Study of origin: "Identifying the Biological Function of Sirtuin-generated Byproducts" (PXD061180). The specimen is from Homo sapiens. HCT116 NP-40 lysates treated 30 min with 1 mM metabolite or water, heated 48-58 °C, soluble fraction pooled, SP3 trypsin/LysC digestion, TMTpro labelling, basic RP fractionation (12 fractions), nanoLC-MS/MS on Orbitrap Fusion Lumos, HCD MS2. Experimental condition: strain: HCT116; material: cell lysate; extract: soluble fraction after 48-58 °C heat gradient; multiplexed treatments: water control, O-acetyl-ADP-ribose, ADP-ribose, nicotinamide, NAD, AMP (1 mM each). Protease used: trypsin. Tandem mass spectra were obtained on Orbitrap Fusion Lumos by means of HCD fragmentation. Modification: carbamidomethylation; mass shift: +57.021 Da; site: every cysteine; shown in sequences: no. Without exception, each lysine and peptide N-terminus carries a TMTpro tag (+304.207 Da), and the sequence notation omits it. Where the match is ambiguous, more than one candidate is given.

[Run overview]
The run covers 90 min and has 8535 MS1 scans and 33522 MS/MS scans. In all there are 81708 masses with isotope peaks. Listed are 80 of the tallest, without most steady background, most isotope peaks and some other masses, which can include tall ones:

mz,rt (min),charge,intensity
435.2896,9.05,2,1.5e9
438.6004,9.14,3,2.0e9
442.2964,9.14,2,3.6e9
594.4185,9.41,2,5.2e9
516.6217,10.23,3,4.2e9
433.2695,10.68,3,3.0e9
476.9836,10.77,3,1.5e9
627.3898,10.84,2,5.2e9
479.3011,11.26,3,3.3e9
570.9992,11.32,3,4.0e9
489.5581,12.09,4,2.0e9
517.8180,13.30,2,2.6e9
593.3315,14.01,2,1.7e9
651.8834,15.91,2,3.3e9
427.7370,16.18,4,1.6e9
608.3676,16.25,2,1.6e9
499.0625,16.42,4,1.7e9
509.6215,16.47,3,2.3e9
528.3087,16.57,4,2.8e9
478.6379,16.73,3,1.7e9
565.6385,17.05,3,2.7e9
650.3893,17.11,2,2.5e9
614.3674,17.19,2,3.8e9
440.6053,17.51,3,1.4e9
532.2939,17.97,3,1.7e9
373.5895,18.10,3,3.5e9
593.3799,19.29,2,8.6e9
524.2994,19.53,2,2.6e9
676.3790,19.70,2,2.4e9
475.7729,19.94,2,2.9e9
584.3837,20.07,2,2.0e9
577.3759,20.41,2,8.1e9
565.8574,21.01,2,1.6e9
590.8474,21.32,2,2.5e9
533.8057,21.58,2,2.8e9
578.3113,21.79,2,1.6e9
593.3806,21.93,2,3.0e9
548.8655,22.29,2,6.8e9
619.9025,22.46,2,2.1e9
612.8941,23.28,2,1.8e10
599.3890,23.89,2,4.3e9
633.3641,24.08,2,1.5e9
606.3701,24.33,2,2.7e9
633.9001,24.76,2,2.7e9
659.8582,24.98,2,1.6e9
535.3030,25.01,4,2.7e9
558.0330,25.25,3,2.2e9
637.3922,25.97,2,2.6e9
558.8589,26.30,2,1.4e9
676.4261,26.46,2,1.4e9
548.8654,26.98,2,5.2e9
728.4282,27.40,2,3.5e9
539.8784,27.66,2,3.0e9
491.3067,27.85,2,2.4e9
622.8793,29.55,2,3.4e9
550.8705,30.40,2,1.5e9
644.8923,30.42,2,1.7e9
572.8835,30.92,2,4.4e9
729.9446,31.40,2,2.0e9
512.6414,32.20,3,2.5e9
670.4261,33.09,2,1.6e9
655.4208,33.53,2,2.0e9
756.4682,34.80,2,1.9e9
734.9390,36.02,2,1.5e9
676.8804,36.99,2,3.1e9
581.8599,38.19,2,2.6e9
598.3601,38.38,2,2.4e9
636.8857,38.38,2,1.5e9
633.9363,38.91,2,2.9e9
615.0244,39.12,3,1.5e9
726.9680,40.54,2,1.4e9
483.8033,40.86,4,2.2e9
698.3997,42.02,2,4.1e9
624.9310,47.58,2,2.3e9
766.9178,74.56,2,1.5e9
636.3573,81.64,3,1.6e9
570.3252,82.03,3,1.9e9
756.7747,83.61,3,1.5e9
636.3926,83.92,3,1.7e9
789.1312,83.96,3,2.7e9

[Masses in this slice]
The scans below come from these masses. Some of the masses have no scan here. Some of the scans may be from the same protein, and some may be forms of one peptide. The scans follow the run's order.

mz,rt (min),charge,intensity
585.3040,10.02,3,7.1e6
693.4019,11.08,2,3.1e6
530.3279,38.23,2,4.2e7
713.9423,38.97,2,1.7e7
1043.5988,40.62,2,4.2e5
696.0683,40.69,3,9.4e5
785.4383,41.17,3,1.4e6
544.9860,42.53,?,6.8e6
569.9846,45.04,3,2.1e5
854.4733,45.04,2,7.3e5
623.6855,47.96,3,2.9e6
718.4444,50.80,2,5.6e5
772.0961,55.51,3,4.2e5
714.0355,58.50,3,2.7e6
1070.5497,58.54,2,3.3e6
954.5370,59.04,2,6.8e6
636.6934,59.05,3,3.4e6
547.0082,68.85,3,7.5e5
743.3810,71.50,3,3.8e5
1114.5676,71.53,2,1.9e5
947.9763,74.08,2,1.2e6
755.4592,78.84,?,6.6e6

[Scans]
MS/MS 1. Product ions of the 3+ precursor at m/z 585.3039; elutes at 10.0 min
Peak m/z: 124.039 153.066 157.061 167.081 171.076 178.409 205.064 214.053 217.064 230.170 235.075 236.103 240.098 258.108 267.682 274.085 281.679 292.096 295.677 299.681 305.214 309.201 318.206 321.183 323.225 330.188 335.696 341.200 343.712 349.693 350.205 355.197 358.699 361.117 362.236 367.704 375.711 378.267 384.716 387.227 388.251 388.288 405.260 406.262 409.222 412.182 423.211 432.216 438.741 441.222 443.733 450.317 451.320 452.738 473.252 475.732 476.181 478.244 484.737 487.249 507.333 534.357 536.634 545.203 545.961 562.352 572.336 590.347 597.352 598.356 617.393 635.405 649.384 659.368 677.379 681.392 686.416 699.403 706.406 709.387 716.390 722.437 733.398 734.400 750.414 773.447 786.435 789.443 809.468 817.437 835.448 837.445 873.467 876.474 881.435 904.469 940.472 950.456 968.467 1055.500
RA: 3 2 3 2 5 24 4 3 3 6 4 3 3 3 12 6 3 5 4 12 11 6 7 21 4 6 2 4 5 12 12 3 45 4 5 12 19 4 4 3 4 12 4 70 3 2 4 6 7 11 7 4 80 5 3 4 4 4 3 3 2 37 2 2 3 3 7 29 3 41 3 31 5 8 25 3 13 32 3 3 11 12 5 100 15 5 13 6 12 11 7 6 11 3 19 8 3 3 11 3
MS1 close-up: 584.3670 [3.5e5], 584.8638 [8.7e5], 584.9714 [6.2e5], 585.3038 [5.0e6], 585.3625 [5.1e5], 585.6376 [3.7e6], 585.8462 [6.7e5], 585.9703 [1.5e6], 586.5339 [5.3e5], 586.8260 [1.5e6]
Rank 1: TPSSGM[+15.9949]SSTM[+15.9949]K (very high, 99%)
Identified fragments: {"205.064": "int. GM[+15.9949]", "217.064": "int. M[+15.9949]S-H2O", "235.075": "int. M[+15.9949]S", "267.682": "y2-CH4SO^2", "274.085": "int. SGM[+15.9949]-H2O", "292.096": "int. SGM[+15.9949]", "299.681": "y2^2", "305.214": "tag ion", "318.206": "y3-CH4SO^2", "341.200": "y3-H2O^2", "350.205": "y3^2", "378.267": "a1", "384.716": "y4-H2O^2", "406.262": "b1", "451.320": "y1", "476.181": "int. PSSGM[+15.9949]", "534.357": "y2-CH4SO", "562.352": "a3", "572.336": "b3-H2O", "590.347": "b3", "598.356": "y2", "635.405": "y3-CH4SO", "649.384": "a4", "659.368": "b4-H2O", "677.379": "b4", "681.392": "y3-H2O", "699.403": "y3", "706.406": "a5", "716.390": "b5-H2O", "722.437": "y4-CH4SO", "734.400": "b5", "786.435": "y4", "809.468": "y5-CH4SO", "817.437": "b6-CH4SO", "873.467": "y5", "881.435": "b6", "904.469": "b7-CH4SO", "940.472": "a7", "950.456": "b7-H2O", "968.467": "b7", "1055.500": "b8"}

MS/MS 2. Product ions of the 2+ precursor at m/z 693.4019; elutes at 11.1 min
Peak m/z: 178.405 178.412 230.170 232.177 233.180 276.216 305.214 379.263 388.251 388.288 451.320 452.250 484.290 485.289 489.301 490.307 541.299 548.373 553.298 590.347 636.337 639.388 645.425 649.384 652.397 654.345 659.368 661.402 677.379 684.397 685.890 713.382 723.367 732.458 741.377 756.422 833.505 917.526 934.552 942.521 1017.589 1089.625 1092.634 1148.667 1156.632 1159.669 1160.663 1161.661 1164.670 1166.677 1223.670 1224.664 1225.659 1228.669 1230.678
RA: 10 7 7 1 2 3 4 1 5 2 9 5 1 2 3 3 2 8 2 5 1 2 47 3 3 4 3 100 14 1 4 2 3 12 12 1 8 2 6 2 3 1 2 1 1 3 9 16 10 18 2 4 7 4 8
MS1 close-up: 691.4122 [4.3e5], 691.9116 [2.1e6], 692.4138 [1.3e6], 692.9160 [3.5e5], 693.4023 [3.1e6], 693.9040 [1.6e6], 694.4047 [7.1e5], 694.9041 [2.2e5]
Rank 1: M[+15.9949]TTSPPK (very high, 99%)
Identified fragments: {"305.214": "tag ion", "451.320": "y1", "452.250": "b1", "489.301": "b2-CH4SO", "548.373": "y2", "553.298": "b2", "590.347": "b3-CH4SO", "636.337": "b3-H2O", "645.425": "y3", "654.345": "b3", "661.402": "precursor-CH4SO^2", "677.379": "b4-CH4SO", "684.397": "precursor-H2O^2", "713.382": "a4", "723.367": "b4-H2O", "732.458": "y4", "741.377": "b4", "833.505": "y5", "917.526": "y6-NH3", "934.552": "y6"}

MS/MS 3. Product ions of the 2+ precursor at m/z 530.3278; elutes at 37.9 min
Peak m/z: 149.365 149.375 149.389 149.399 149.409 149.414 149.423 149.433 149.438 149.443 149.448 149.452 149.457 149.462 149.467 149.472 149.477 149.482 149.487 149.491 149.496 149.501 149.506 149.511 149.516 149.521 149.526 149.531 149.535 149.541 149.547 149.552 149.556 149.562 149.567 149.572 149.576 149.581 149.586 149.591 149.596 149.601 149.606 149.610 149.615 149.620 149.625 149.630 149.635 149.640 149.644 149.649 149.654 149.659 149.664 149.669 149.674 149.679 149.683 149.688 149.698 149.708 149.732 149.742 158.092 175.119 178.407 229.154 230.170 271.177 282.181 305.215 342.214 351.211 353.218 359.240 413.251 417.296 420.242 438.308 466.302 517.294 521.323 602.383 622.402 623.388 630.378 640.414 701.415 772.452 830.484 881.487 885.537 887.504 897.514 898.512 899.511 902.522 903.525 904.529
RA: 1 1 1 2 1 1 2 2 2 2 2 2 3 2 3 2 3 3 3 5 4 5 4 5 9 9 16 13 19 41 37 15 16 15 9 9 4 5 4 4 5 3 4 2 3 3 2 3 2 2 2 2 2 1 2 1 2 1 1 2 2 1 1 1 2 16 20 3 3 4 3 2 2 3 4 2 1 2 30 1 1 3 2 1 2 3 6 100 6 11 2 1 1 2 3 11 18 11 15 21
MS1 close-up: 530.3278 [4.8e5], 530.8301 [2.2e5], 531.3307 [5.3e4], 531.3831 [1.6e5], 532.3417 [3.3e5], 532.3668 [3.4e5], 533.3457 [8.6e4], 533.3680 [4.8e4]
Rank 1: DPLAALR (high, 95%)
Identified fragments: {"158.092": "y1-NH3", "175.119": "y1", "271.177": "y2-NH3", "282.181": "int. PLA", "305.215": "tag ion", "342.214": "y3-NH3", "353.218": "int. PLAA", "359.240": "y3", "413.251": "y4-NH3", "420.242": "b1", "466.302": "int. PLAAL", "517.294": "b2", "521.323": "precursor-H2O^2", "602.383": "a3", "623.388": "y6-NH3", "630.378": "b3", "640.414": "y6", "701.415": "b4", "772.452": "b5", "885.537": "b6"}

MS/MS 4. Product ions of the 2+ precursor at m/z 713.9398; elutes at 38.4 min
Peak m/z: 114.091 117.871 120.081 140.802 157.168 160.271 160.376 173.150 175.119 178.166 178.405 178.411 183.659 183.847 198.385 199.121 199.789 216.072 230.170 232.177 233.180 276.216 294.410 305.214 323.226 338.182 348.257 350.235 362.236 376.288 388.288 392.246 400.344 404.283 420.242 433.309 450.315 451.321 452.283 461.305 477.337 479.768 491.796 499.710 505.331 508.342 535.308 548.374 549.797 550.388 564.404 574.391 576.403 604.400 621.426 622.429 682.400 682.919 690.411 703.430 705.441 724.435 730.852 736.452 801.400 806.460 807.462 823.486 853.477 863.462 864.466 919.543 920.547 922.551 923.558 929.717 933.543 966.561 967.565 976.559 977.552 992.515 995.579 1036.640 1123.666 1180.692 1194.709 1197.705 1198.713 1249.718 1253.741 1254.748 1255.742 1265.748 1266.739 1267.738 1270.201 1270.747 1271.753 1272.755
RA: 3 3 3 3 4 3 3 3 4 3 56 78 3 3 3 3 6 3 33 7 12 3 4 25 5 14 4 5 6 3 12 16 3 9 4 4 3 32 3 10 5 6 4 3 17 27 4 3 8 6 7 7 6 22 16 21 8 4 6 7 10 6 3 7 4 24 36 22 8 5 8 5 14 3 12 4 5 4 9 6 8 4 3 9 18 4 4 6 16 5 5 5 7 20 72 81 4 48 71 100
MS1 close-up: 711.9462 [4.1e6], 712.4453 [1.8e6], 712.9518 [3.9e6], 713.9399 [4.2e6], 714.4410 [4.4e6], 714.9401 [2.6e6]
Rank 1: SLVSDIGK (very high, 99%)
Identified fragments: {"305.214": "tag ion", "392.246": "b1", "433.309": "y1-H2O", "451.321": "y1", "477.337": "a2", "505.331": "b2", "508.342": "y2", "576.403": "a3", "604.400": "b3", "621.426": "y3", "736.452": "y4", "806.460": "b5", "823.486": "y5", "919.543": "b6", "922.551": "y6", "976.559": "b7"}

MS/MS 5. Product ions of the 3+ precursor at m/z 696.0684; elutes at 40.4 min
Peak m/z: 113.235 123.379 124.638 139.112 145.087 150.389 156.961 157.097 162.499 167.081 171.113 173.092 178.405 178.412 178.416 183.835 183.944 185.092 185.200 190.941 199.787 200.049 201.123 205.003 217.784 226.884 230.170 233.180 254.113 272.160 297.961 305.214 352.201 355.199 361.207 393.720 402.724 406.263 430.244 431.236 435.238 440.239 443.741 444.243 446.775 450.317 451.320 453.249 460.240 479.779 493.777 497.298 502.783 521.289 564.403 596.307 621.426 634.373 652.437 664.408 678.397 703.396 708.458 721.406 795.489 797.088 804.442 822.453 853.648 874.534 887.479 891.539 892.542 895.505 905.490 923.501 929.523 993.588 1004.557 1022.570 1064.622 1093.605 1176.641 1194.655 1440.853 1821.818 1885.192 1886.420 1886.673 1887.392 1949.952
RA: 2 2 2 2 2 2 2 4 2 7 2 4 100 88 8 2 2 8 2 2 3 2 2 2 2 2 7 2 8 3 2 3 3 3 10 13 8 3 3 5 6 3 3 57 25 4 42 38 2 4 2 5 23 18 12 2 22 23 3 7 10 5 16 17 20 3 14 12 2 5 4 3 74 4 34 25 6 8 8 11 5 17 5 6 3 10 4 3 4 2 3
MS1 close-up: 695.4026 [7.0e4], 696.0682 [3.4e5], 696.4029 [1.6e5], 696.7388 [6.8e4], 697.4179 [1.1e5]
Rank 1: TDLSTTVATPSSGLK (very high, 99%)
Identified fragments: {"157.097": "int. PS-CO", "167.081": "int. PS-H2O", "171.113": "int. VA", "173.092": "int. AT", "185.092": "int. PS", "201.123": "int. LS", "272.160": "int. TVA", "305.214": "tag ion", "406.263": "b1", "446.775": "y6^2", "451.320": "y1", "497.298": "y7^2", "521.289": "b2", "564.403": "y2", "621.426": "y3", "634.373": "b3", "703.396": "b4-H2O", "708.458": "y4", "721.406": "b4", "795.489": "y5", "804.442": "b5-H2O", "822.453": "b5", "874.534": "y6-H2O", "892.542": "y6", "895.505": "a6", "905.490": "b6-H2O", "923.501": "b6", "993.588": "y7", "1004.557": "b7-H2O", "1022.570": "b7", "1064.622": "y8", "1093.605": "b8", "1176.641": "b9-H2O", "1194.655": "b9"}

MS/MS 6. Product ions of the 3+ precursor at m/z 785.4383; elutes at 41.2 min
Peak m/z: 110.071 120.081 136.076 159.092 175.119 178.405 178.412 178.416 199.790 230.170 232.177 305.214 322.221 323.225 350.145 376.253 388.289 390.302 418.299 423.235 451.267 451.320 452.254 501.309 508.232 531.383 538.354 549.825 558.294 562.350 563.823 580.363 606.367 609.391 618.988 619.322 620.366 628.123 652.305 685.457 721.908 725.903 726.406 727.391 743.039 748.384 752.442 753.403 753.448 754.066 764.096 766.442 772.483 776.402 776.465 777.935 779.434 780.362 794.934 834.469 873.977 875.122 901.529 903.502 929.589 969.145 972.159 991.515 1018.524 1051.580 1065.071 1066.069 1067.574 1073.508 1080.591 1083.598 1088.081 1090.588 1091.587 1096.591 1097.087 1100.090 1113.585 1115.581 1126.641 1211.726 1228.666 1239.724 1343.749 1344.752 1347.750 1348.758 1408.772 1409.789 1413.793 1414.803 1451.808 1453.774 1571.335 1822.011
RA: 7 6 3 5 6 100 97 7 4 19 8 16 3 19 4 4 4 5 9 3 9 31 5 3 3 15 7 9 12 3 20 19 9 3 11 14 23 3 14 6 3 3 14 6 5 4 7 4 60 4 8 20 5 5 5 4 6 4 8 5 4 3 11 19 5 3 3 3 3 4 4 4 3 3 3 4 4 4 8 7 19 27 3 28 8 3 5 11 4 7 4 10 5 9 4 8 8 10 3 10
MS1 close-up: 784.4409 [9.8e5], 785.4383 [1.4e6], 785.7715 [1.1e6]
Rank 1: not identified

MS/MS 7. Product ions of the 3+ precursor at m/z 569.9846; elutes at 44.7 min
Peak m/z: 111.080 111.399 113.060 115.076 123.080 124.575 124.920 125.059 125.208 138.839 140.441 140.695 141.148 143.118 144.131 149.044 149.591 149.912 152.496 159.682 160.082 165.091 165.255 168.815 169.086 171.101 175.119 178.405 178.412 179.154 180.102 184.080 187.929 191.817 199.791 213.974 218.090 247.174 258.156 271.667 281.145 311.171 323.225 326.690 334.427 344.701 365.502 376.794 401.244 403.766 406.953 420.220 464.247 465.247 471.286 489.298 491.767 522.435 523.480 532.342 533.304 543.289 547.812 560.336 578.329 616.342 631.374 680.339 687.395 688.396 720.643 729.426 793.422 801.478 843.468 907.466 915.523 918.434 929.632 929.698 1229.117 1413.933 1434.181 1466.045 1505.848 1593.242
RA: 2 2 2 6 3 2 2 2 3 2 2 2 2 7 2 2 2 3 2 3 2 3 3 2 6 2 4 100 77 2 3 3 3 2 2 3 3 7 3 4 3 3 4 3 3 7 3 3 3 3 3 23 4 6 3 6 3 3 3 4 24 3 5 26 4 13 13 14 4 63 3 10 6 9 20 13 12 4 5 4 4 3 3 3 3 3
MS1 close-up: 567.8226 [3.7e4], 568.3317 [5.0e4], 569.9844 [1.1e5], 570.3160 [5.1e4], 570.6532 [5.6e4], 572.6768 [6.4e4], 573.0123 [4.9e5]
Rank 1: PSAAGINLM[+15.9949]IGSTR (very high, 99%)
Identified fragments: {"175.119": "y1", "258.156": "y2-H2O", "420.220": "y4", "471.286": "b2-H2O", "489.298": "b2", "532.342": "a3", "533.304": "y5", "560.336": "b3", "616.342": "y6-CH4SO", "631.374": "b4", "680.339": "y6", "688.396": "b5", "729.426": "y7-CH4SO", "793.422": "y7", "801.478": "b6", "843.468": "y8-CH4SO", "907.466": "y8", "915.523": "b7"}

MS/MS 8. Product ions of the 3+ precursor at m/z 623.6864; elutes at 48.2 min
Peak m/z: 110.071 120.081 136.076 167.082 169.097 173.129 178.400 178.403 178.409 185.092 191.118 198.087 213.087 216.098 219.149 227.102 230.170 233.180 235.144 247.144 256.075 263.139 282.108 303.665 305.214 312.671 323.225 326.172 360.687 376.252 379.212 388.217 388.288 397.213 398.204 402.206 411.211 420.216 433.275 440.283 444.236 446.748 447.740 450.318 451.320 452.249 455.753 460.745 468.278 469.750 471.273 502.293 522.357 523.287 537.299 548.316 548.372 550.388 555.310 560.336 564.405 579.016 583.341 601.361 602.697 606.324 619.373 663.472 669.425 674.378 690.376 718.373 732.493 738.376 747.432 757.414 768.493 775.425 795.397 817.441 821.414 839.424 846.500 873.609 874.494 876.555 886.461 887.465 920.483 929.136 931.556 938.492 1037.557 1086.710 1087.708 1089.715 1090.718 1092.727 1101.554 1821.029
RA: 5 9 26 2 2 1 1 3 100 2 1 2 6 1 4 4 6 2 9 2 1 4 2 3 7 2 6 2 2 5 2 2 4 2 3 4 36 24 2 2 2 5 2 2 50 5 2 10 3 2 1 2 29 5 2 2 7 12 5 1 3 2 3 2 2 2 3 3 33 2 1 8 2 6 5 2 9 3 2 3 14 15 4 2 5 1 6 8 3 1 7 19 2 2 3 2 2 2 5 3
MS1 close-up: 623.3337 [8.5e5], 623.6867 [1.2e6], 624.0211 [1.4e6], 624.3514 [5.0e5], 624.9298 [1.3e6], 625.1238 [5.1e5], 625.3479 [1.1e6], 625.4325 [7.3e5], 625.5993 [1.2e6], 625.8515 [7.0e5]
Rank 1: M[+15.9949]ATNTVYVFAK (very high, 99%)
Identified fragments: {"120.081": "Imm-F", "136.076": "Imm-Y", "305.214": "tag ion", "451.320": "y1", "452.249": "b1", "522.357": "y2", "523.287": "b2", "560.336": "b3-CH4SO", "606.324": "b3-H2O", "669.425": "y3", "674.378": "b4-CH4SO", "738.376": "b4", "768.493": "y4", "775.425": "b5-CH4SO", "821.414": "b5-H2O", "839.424": "b5", "874.494": "b6-CH4SO", "920.483": "b6-H2O", "931.556": "y5", "938.492": "b6", "1037.557": "b7-CH4SO", "1101.554": "b7"}

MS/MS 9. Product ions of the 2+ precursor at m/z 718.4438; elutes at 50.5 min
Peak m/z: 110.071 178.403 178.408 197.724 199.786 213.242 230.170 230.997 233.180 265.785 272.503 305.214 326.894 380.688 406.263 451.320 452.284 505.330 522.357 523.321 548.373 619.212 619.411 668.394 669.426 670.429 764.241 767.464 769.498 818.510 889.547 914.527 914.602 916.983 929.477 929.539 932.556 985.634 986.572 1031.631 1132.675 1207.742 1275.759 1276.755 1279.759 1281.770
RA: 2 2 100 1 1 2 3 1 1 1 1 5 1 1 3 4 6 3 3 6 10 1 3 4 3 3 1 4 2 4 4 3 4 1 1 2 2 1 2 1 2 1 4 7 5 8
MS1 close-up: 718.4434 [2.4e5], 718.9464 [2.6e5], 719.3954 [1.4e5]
Compared with scan 8, this peptide measures about 433.16 Da lighter. The peaks in common include scan 8's y1, y2 and y3. Shifted by that mass: scan 8's b5 to 406.263 (b1 here), b6 to 505.330 (b2 here), b7 to 668.394 (b3 here).
Rank 1: TVYVFAK (moderate, 80%); or anything else (very low, 20%)
Identified fragments: {"305.214": "tag ion", "406.263": "b1", "451.320": "y1", "505.330": "b2", "522.357": "y2", "668.394": "b3", "669.426": "y3", "767.464": "b4", "914.527": "b5"}

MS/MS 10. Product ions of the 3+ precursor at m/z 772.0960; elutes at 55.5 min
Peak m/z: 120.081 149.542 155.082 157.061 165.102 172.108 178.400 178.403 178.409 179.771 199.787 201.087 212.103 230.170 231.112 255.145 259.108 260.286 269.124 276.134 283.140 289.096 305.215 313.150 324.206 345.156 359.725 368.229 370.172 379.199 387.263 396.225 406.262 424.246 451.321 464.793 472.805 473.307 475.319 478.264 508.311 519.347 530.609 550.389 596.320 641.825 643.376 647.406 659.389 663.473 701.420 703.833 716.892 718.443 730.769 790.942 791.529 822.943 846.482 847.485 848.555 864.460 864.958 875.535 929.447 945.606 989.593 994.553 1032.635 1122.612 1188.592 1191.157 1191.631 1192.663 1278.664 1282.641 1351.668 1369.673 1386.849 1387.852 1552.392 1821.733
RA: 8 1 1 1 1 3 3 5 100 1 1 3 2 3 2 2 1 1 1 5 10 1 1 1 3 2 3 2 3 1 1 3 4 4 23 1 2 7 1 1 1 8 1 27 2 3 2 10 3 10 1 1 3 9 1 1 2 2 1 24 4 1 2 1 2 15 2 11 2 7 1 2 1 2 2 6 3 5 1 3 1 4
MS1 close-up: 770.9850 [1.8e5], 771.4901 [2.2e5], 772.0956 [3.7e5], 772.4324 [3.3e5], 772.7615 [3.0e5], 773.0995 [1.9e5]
Rank 1: TIQAEFQCSPGQIVK (very high, 99%)
Identified fragments: {"120.081": "Imm-F", "155.082": "int. PG", "201.087": "int. AE", "276.134": "int. FQ", "283.140": "int. PGQ", "289.096": "int. QC", "305.215": "tag ion", "370.172": "int. SPGQ", "396.225": "int. PGQI", "406.262": "b1", "451.321": "y1", "464.793": "y6-NH3^2", "473.307": "y6^2", "508.311": "y7-NH3^2", "519.347": "b2", "550.389": "y2", "647.406": "b3", "663.473": "y3", "701.420": "b4-NH3", "718.443": "b4", "791.529": "y4", "847.485": "b5", "848.555": "y5", "945.606": "y6", "994.553": "b6", "1032.635": "y7", "1122.612": "b7", "1192.663": "y8", "1282.641": "b8", "1351.668": "b9-H2O", "1369.673": "b9"}

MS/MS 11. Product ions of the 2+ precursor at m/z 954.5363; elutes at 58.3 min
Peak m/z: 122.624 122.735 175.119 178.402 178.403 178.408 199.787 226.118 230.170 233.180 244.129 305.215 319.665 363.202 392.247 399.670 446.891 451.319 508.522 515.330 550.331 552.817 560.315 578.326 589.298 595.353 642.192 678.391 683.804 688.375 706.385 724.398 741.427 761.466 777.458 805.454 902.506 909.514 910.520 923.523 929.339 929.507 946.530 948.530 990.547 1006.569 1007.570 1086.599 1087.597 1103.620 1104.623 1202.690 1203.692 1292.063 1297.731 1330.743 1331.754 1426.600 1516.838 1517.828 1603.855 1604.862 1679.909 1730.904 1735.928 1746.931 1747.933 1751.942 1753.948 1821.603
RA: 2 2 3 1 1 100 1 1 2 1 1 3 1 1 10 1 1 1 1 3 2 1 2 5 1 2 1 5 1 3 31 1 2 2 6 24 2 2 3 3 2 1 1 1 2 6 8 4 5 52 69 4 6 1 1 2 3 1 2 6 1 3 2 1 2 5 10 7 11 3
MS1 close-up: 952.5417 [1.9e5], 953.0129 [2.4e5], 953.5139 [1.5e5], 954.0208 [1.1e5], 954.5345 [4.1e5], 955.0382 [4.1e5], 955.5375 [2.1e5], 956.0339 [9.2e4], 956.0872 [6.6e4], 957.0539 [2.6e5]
Rank 1: SWQVPPPAPEVQIR (very high, 99%)
Identified fragments: {"175.119": "y1", "305.215": "tag ion", "363.202": "int. PPPA", "392.247": "b1", "515.330": "y4", "550.331": "a2", "560.315": "b2-H2O", "578.326": "b2", "589.298": "int. PPPAPE", "678.391": "a3", "688.375": "b3-H2O", "706.385": "b3", "724.398": "y6-NH3", "741.427": "y6", "777.458": "a4", "805.454": "b4", "902.506": "b5", "909.514": "y8", "1006.569": "y9", "1086.599": "y10-NH3", "1087.597": "y10-NH3 13C", "1103.620": "y10", "1104.623": "y10 13C", "1202.690": "y11", "1330.743": "y12", "1516.838": "y13", "1603.855": "b12-NH3"}

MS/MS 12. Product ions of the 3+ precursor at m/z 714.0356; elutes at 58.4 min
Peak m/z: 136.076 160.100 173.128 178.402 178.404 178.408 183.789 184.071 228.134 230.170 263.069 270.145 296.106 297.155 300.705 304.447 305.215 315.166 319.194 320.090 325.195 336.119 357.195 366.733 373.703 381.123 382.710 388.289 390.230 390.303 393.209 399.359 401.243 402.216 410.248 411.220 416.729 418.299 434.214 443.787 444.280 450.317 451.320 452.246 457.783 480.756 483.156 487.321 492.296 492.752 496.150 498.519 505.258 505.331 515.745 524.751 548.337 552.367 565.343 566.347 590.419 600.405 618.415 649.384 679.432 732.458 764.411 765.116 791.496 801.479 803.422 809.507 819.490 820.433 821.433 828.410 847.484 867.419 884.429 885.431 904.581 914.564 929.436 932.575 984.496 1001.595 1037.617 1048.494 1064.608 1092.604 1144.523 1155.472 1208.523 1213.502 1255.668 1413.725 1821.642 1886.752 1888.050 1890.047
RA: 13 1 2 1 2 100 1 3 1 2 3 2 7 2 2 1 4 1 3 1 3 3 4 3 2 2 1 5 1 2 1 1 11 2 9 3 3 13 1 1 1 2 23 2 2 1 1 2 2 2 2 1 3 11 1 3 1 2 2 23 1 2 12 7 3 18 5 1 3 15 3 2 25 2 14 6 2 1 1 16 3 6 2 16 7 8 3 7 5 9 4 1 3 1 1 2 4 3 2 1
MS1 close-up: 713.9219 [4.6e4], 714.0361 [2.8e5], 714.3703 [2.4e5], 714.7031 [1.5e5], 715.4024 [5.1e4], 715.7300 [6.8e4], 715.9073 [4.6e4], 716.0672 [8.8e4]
Rank 1: ISLNSLCYGDM[+15.9949]DK (very high, 99%)
Identified fragments: {"136.076": "Imm-Y", "228.134": "int. LN", "263.069": "int. DM[+15.9949]", "297.155": "int. SLN-H2O", "305.215": "tag ion", "315.166": "int. SLN", "320.090": "int. GDM[+15.9949]", "325.195": "y3-CH4SO^2", "336.119": "int. YGD", "357.195": "y3^2", "381.123": "int. CYG", "390.303": "a1", "418.299": "b1", "434.214": "y5-H2O^2", "451.320": "y1", "483.156": "int. YGDM[+15.9949]", "487.321": "b2-H2O", "492.752": "y6-CH4SO^2", "496.150": "int. CYGD", "505.331": "b2", "515.745": "y6-H2O^2", "524.751": "y6^2", "548.337": "y2-H2O", "566.347": "y2", "590.419": "a3", "600.405": "b3-H2O", "618.415": "b3", "649.384": "y3-CH4SO", "732.458": "b4", "764.411": "y4-CH4SO", "791.496": "a5", "801.479": "b5-H2O", "819.490": "b5", "821.433": "y5-CH4SO", "828.410": "y4", "867.419": "y5-H2O", "885.431": "y5", "904.581": "a6", "914.564": "b6-H2O", "932.575": "b6", "984.496": "y6-CH4SO", "1048.494": "y6", "1064.608": "a7", "1092.604": "b7", "1144.523": "y7-CH4SO", "1208.523": "y7", "1255.668": "b8"}

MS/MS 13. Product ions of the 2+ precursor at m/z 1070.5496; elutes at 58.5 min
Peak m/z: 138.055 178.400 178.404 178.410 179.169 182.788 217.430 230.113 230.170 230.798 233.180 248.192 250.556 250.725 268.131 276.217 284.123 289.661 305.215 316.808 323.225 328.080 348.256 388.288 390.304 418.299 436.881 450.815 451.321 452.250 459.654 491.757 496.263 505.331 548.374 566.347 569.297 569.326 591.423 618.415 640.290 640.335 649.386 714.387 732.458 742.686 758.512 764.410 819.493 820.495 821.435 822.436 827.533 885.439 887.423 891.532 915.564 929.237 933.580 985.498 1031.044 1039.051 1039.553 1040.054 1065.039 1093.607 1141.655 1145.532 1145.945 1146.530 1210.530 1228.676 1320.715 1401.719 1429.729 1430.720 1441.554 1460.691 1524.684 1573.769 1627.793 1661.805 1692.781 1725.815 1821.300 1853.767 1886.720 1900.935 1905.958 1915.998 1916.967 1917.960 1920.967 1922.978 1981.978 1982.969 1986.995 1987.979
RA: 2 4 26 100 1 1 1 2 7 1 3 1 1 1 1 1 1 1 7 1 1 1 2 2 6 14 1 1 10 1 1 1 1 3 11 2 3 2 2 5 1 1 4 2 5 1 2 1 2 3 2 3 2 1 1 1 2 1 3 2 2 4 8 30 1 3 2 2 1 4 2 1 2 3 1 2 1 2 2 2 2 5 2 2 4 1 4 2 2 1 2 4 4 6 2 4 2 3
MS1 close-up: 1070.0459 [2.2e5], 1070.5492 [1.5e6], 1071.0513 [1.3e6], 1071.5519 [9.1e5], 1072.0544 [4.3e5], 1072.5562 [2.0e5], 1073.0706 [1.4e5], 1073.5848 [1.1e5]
Same neutral mass as scan 12, at another charge and at about the same time. The peaks in common include that scan's b1, b2, b3, b4, b5, y1, y2 and y5.
Rank 1: ISLNSLCYGDM[+15.9949]DK (high, 90%)
Identified fragments: {"305.215": "tag ion", "390.304": "a1", "418.299": "b1", "451.321": "y1", "505.331": "b2", "566.347": "y2", "618.415": "b3", "649.386": "y3-CH4SO", "732.458": "b4", "764.410": "y4-CH4SO", "819.493": "b5", "821.435": "y5-CH4SO", "885.439": "y5"}

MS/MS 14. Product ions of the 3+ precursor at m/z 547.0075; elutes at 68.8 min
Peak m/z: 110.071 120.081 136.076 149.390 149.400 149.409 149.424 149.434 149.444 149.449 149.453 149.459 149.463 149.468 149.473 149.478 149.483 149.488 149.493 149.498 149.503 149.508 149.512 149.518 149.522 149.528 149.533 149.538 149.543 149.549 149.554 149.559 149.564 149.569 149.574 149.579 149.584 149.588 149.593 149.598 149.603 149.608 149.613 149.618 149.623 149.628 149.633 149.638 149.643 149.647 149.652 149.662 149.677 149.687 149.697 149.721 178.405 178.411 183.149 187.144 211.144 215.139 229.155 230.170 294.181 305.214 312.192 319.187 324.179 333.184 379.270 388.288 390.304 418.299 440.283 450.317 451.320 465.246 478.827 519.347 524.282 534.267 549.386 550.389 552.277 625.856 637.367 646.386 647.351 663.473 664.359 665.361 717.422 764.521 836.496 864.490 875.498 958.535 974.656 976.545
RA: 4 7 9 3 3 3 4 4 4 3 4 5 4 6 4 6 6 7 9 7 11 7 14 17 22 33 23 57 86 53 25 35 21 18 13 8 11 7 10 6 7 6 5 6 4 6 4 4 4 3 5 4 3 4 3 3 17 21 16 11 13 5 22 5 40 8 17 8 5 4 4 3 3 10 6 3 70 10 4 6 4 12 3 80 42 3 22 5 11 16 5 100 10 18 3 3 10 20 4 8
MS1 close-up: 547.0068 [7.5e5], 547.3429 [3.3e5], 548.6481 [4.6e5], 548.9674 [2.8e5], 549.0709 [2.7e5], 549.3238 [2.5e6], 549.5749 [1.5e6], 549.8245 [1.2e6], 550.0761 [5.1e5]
Rank 1: CSIPLTIVK (very high, 99%)
Identified fragments: {"294.181": "int. PLT-H2O", "305.214": "tag ion", "312.192": "int. PLT", "451.320": "y1", "465.246": "b1", "478.827": "y6-H2O^2", "524.282": "a2", "534.267": "b2-H2O", "550.389": "y2", "552.277": "b2", "637.367": "a3", "647.351": "b3-H2O", "663.473": "y3", "665.361": "b3", "764.521": "y4", "875.498": "b5", "958.535": "b6-H2O", "974.656": "y6", "976.545": "b6"}

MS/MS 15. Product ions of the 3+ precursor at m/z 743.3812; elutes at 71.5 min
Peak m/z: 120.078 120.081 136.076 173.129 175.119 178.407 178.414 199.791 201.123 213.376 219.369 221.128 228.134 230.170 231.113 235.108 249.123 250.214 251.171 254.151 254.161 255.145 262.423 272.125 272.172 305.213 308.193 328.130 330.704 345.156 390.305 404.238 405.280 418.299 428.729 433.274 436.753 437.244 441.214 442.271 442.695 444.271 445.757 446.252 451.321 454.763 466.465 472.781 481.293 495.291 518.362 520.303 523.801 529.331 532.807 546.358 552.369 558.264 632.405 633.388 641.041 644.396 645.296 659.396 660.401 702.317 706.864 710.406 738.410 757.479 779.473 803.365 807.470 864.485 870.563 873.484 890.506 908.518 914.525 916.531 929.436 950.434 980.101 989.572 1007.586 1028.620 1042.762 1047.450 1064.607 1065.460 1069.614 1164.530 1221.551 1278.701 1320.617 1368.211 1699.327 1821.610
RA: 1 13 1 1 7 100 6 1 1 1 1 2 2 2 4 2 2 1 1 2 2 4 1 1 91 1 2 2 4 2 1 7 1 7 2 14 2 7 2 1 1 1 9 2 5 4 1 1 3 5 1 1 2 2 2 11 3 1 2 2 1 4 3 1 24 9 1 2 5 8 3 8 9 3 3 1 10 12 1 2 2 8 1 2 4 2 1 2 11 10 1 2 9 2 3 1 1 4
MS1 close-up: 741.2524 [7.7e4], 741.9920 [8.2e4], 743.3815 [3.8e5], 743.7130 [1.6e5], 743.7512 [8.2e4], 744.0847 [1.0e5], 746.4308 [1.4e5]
Rank 1: QLNFTVGVDFTGSNGDPR (very high, 99%)
Identified fragments: {"120.081": "Imm-F", "173.129": "int. TV-CO", "175.119": "y1", "201.123": "int. TV", "221.128": "int. FT-CO", "228.134": "int. LN", "231.113": "int. FT-H2O", "249.123": "int. FT", "254.161": "y2-H2O", "255.145": "y2-NH3", "272.125": "int. GVD", "272.172": "y2", "305.213": "tag ion", "405.280": "a1", "433.274": "b1", "518.362": "a2", "529.331": "b2-NH3", "546.358": "b2", "558.264": "y5", "632.405": "a3", "645.296": "y6", "660.401": "b3", "702.317": "y7", "779.473": "a4", "803.365": "y8", "807.470": "b4", "890.506": "b5-H2O", "908.518": "b5", "950.434": "y9", "989.572": "b6-H2O", "1007.586": "b6", "1047.450": "y10-H2O", "1064.607": "b7", "1065.460": "y10", "1164.530": "y11", "1221.551": "y12", "1278.701": "b9", "1320.617": "y13"}

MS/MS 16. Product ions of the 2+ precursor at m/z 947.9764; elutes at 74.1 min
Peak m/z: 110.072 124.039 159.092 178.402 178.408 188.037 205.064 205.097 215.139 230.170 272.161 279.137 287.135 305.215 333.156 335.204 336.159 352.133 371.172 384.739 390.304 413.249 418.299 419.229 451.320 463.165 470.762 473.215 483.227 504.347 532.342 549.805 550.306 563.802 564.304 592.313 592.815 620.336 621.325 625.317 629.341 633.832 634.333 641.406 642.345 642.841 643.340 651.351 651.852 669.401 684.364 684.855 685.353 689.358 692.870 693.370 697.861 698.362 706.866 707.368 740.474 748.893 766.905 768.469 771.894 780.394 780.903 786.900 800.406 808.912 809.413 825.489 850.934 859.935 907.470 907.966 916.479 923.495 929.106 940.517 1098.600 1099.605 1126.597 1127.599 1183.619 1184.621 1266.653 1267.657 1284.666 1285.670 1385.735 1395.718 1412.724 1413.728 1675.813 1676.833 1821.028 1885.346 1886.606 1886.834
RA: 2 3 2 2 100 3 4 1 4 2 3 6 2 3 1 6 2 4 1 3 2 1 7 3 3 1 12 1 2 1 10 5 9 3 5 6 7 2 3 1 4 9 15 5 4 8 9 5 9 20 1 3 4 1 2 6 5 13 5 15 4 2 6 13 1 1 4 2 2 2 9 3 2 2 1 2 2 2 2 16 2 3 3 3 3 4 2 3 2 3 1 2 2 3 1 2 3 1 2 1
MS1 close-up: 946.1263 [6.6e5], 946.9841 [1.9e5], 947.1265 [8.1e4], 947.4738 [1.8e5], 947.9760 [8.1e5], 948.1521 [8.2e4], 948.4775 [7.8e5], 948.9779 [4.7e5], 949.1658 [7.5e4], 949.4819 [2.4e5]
Rank 1: LNHVGDWGTQFGM[+15.9949]L (very high, 99%)
Identified fragments: {"110.072": "Imm-H", "159.092": "Imm-W", "215.139": "y2-CH4SO", "272.161": "y3-CH4SO", "279.137": "y2", "287.135": "int. GTQ", "305.215": "tag ion", "333.156": "int. QFG", "336.159": "y3", "352.133": "int. FGM[+15.9949]", "390.304": "a1", "418.299": "b1", "419.229": "y4-CH4SO", "473.215": "int. WGTQ", "483.227": "y4", "504.347": "a2", "532.342": "b2", "563.802": "b7^2", "592.313": "b8^2", "592.815": "b8^2 13C", "633.832": "b9-H2O^2", "641.406": "a3", "642.841": "b9^2", "643.340": "b9^2 13C", "669.401": "b3", "697.861": "b10-H2O^2", "706.866": "b10^2", "740.474": "a4", "768.469": "b4", "771.894": "b11-NH3^2", "780.394": "b11^2", "808.912": "b12^2", "825.489": "b5", "923.495": "b6-NH3", "940.517": "b6", "1098.600": "a7", "1126.597": "b7", "1127.599": "b7 13C", "1183.619": "b8", "1184.621": "b8 13C", "1266.653": "b9-H2O", "1284.666": "b9", "1285.670": "b9 13C", "1412.724": "b10"}

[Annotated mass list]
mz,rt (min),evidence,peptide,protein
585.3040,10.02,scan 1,TPSSGM[+15.9949]SSTM[+15.9949]K,UBR4
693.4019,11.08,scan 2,M[+15.9949]TTSPPK,UBR4
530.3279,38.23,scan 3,DPLAALR,UBR4
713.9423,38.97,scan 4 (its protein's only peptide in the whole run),SLVSDIGK,TRUB1 (rests on one peptide)
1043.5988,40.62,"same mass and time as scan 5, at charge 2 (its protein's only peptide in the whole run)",TDLSTTVATPSSGLK,KMT2A (rests on one peptide)
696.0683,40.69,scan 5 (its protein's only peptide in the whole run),TDLSTTVATPSSGLK,KMT2A (rests on one peptide)
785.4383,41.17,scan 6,unknown,-
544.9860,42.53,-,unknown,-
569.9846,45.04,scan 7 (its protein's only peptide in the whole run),PSAAGINLM[+15.9949]IGSTR,DHX9 (rests on one peptide)
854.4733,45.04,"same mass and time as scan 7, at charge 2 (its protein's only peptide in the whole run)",PSAAGINLM[+15.9949]IGSTR,DHX9 (rests on one peptide)
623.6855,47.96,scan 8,M[+15.9949]ATNTVYVFAK,POLR2B
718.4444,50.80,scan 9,TVYVFAK (uncertain),"POLR2B, if the peptide is right"
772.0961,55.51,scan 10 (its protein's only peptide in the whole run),TIQAEFQCSPGQIVK,CCN3 (rests on one peptide)
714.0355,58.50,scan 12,ISLNSLCYGDM[+15.9949]DK,CPNE3
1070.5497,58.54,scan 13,ISLNSLCYGDM[+15.9949]DK,CPNE3
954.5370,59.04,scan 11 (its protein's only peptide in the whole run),SWQVPPPAPEVQIR,BABAM1 (rests on one peptide)
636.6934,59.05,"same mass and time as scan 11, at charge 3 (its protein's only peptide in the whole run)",SWQVPPPAPEVQIR,BABAM1 (rests on one peptide)
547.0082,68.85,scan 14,CSIPLTIVK,RARS1
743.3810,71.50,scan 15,QLNFTVGVDFTGSNGDPR,CPNE3
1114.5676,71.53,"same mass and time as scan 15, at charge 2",QLNFTVGVDFTGSNGDPR,CPNE3
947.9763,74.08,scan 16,LNHVGDWGTQFGM[+15.9949]L,RARS1
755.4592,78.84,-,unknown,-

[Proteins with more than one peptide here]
- Scans 1, 2 and 3: 3 peptides of E3 ubiquitin-protein ligase UBR4 (UBR4, Q5T4S7). These scans cover residues 437-443, 1471-1477 and 1731-1741 of its 5183 residues.
- Scans 12, 13 and 15: 2 peptides of Copine-3 (CPNE3, O75131). These scans cover residues 196-208 and 289-306 of its 537 residues.
- Scans 14 and 16: 2 peptides of Arginine--tRNA ligase, cytoplasmic (RARS1, P54136). These scans cover residues 235-248 and 369-377 of its 660 residues.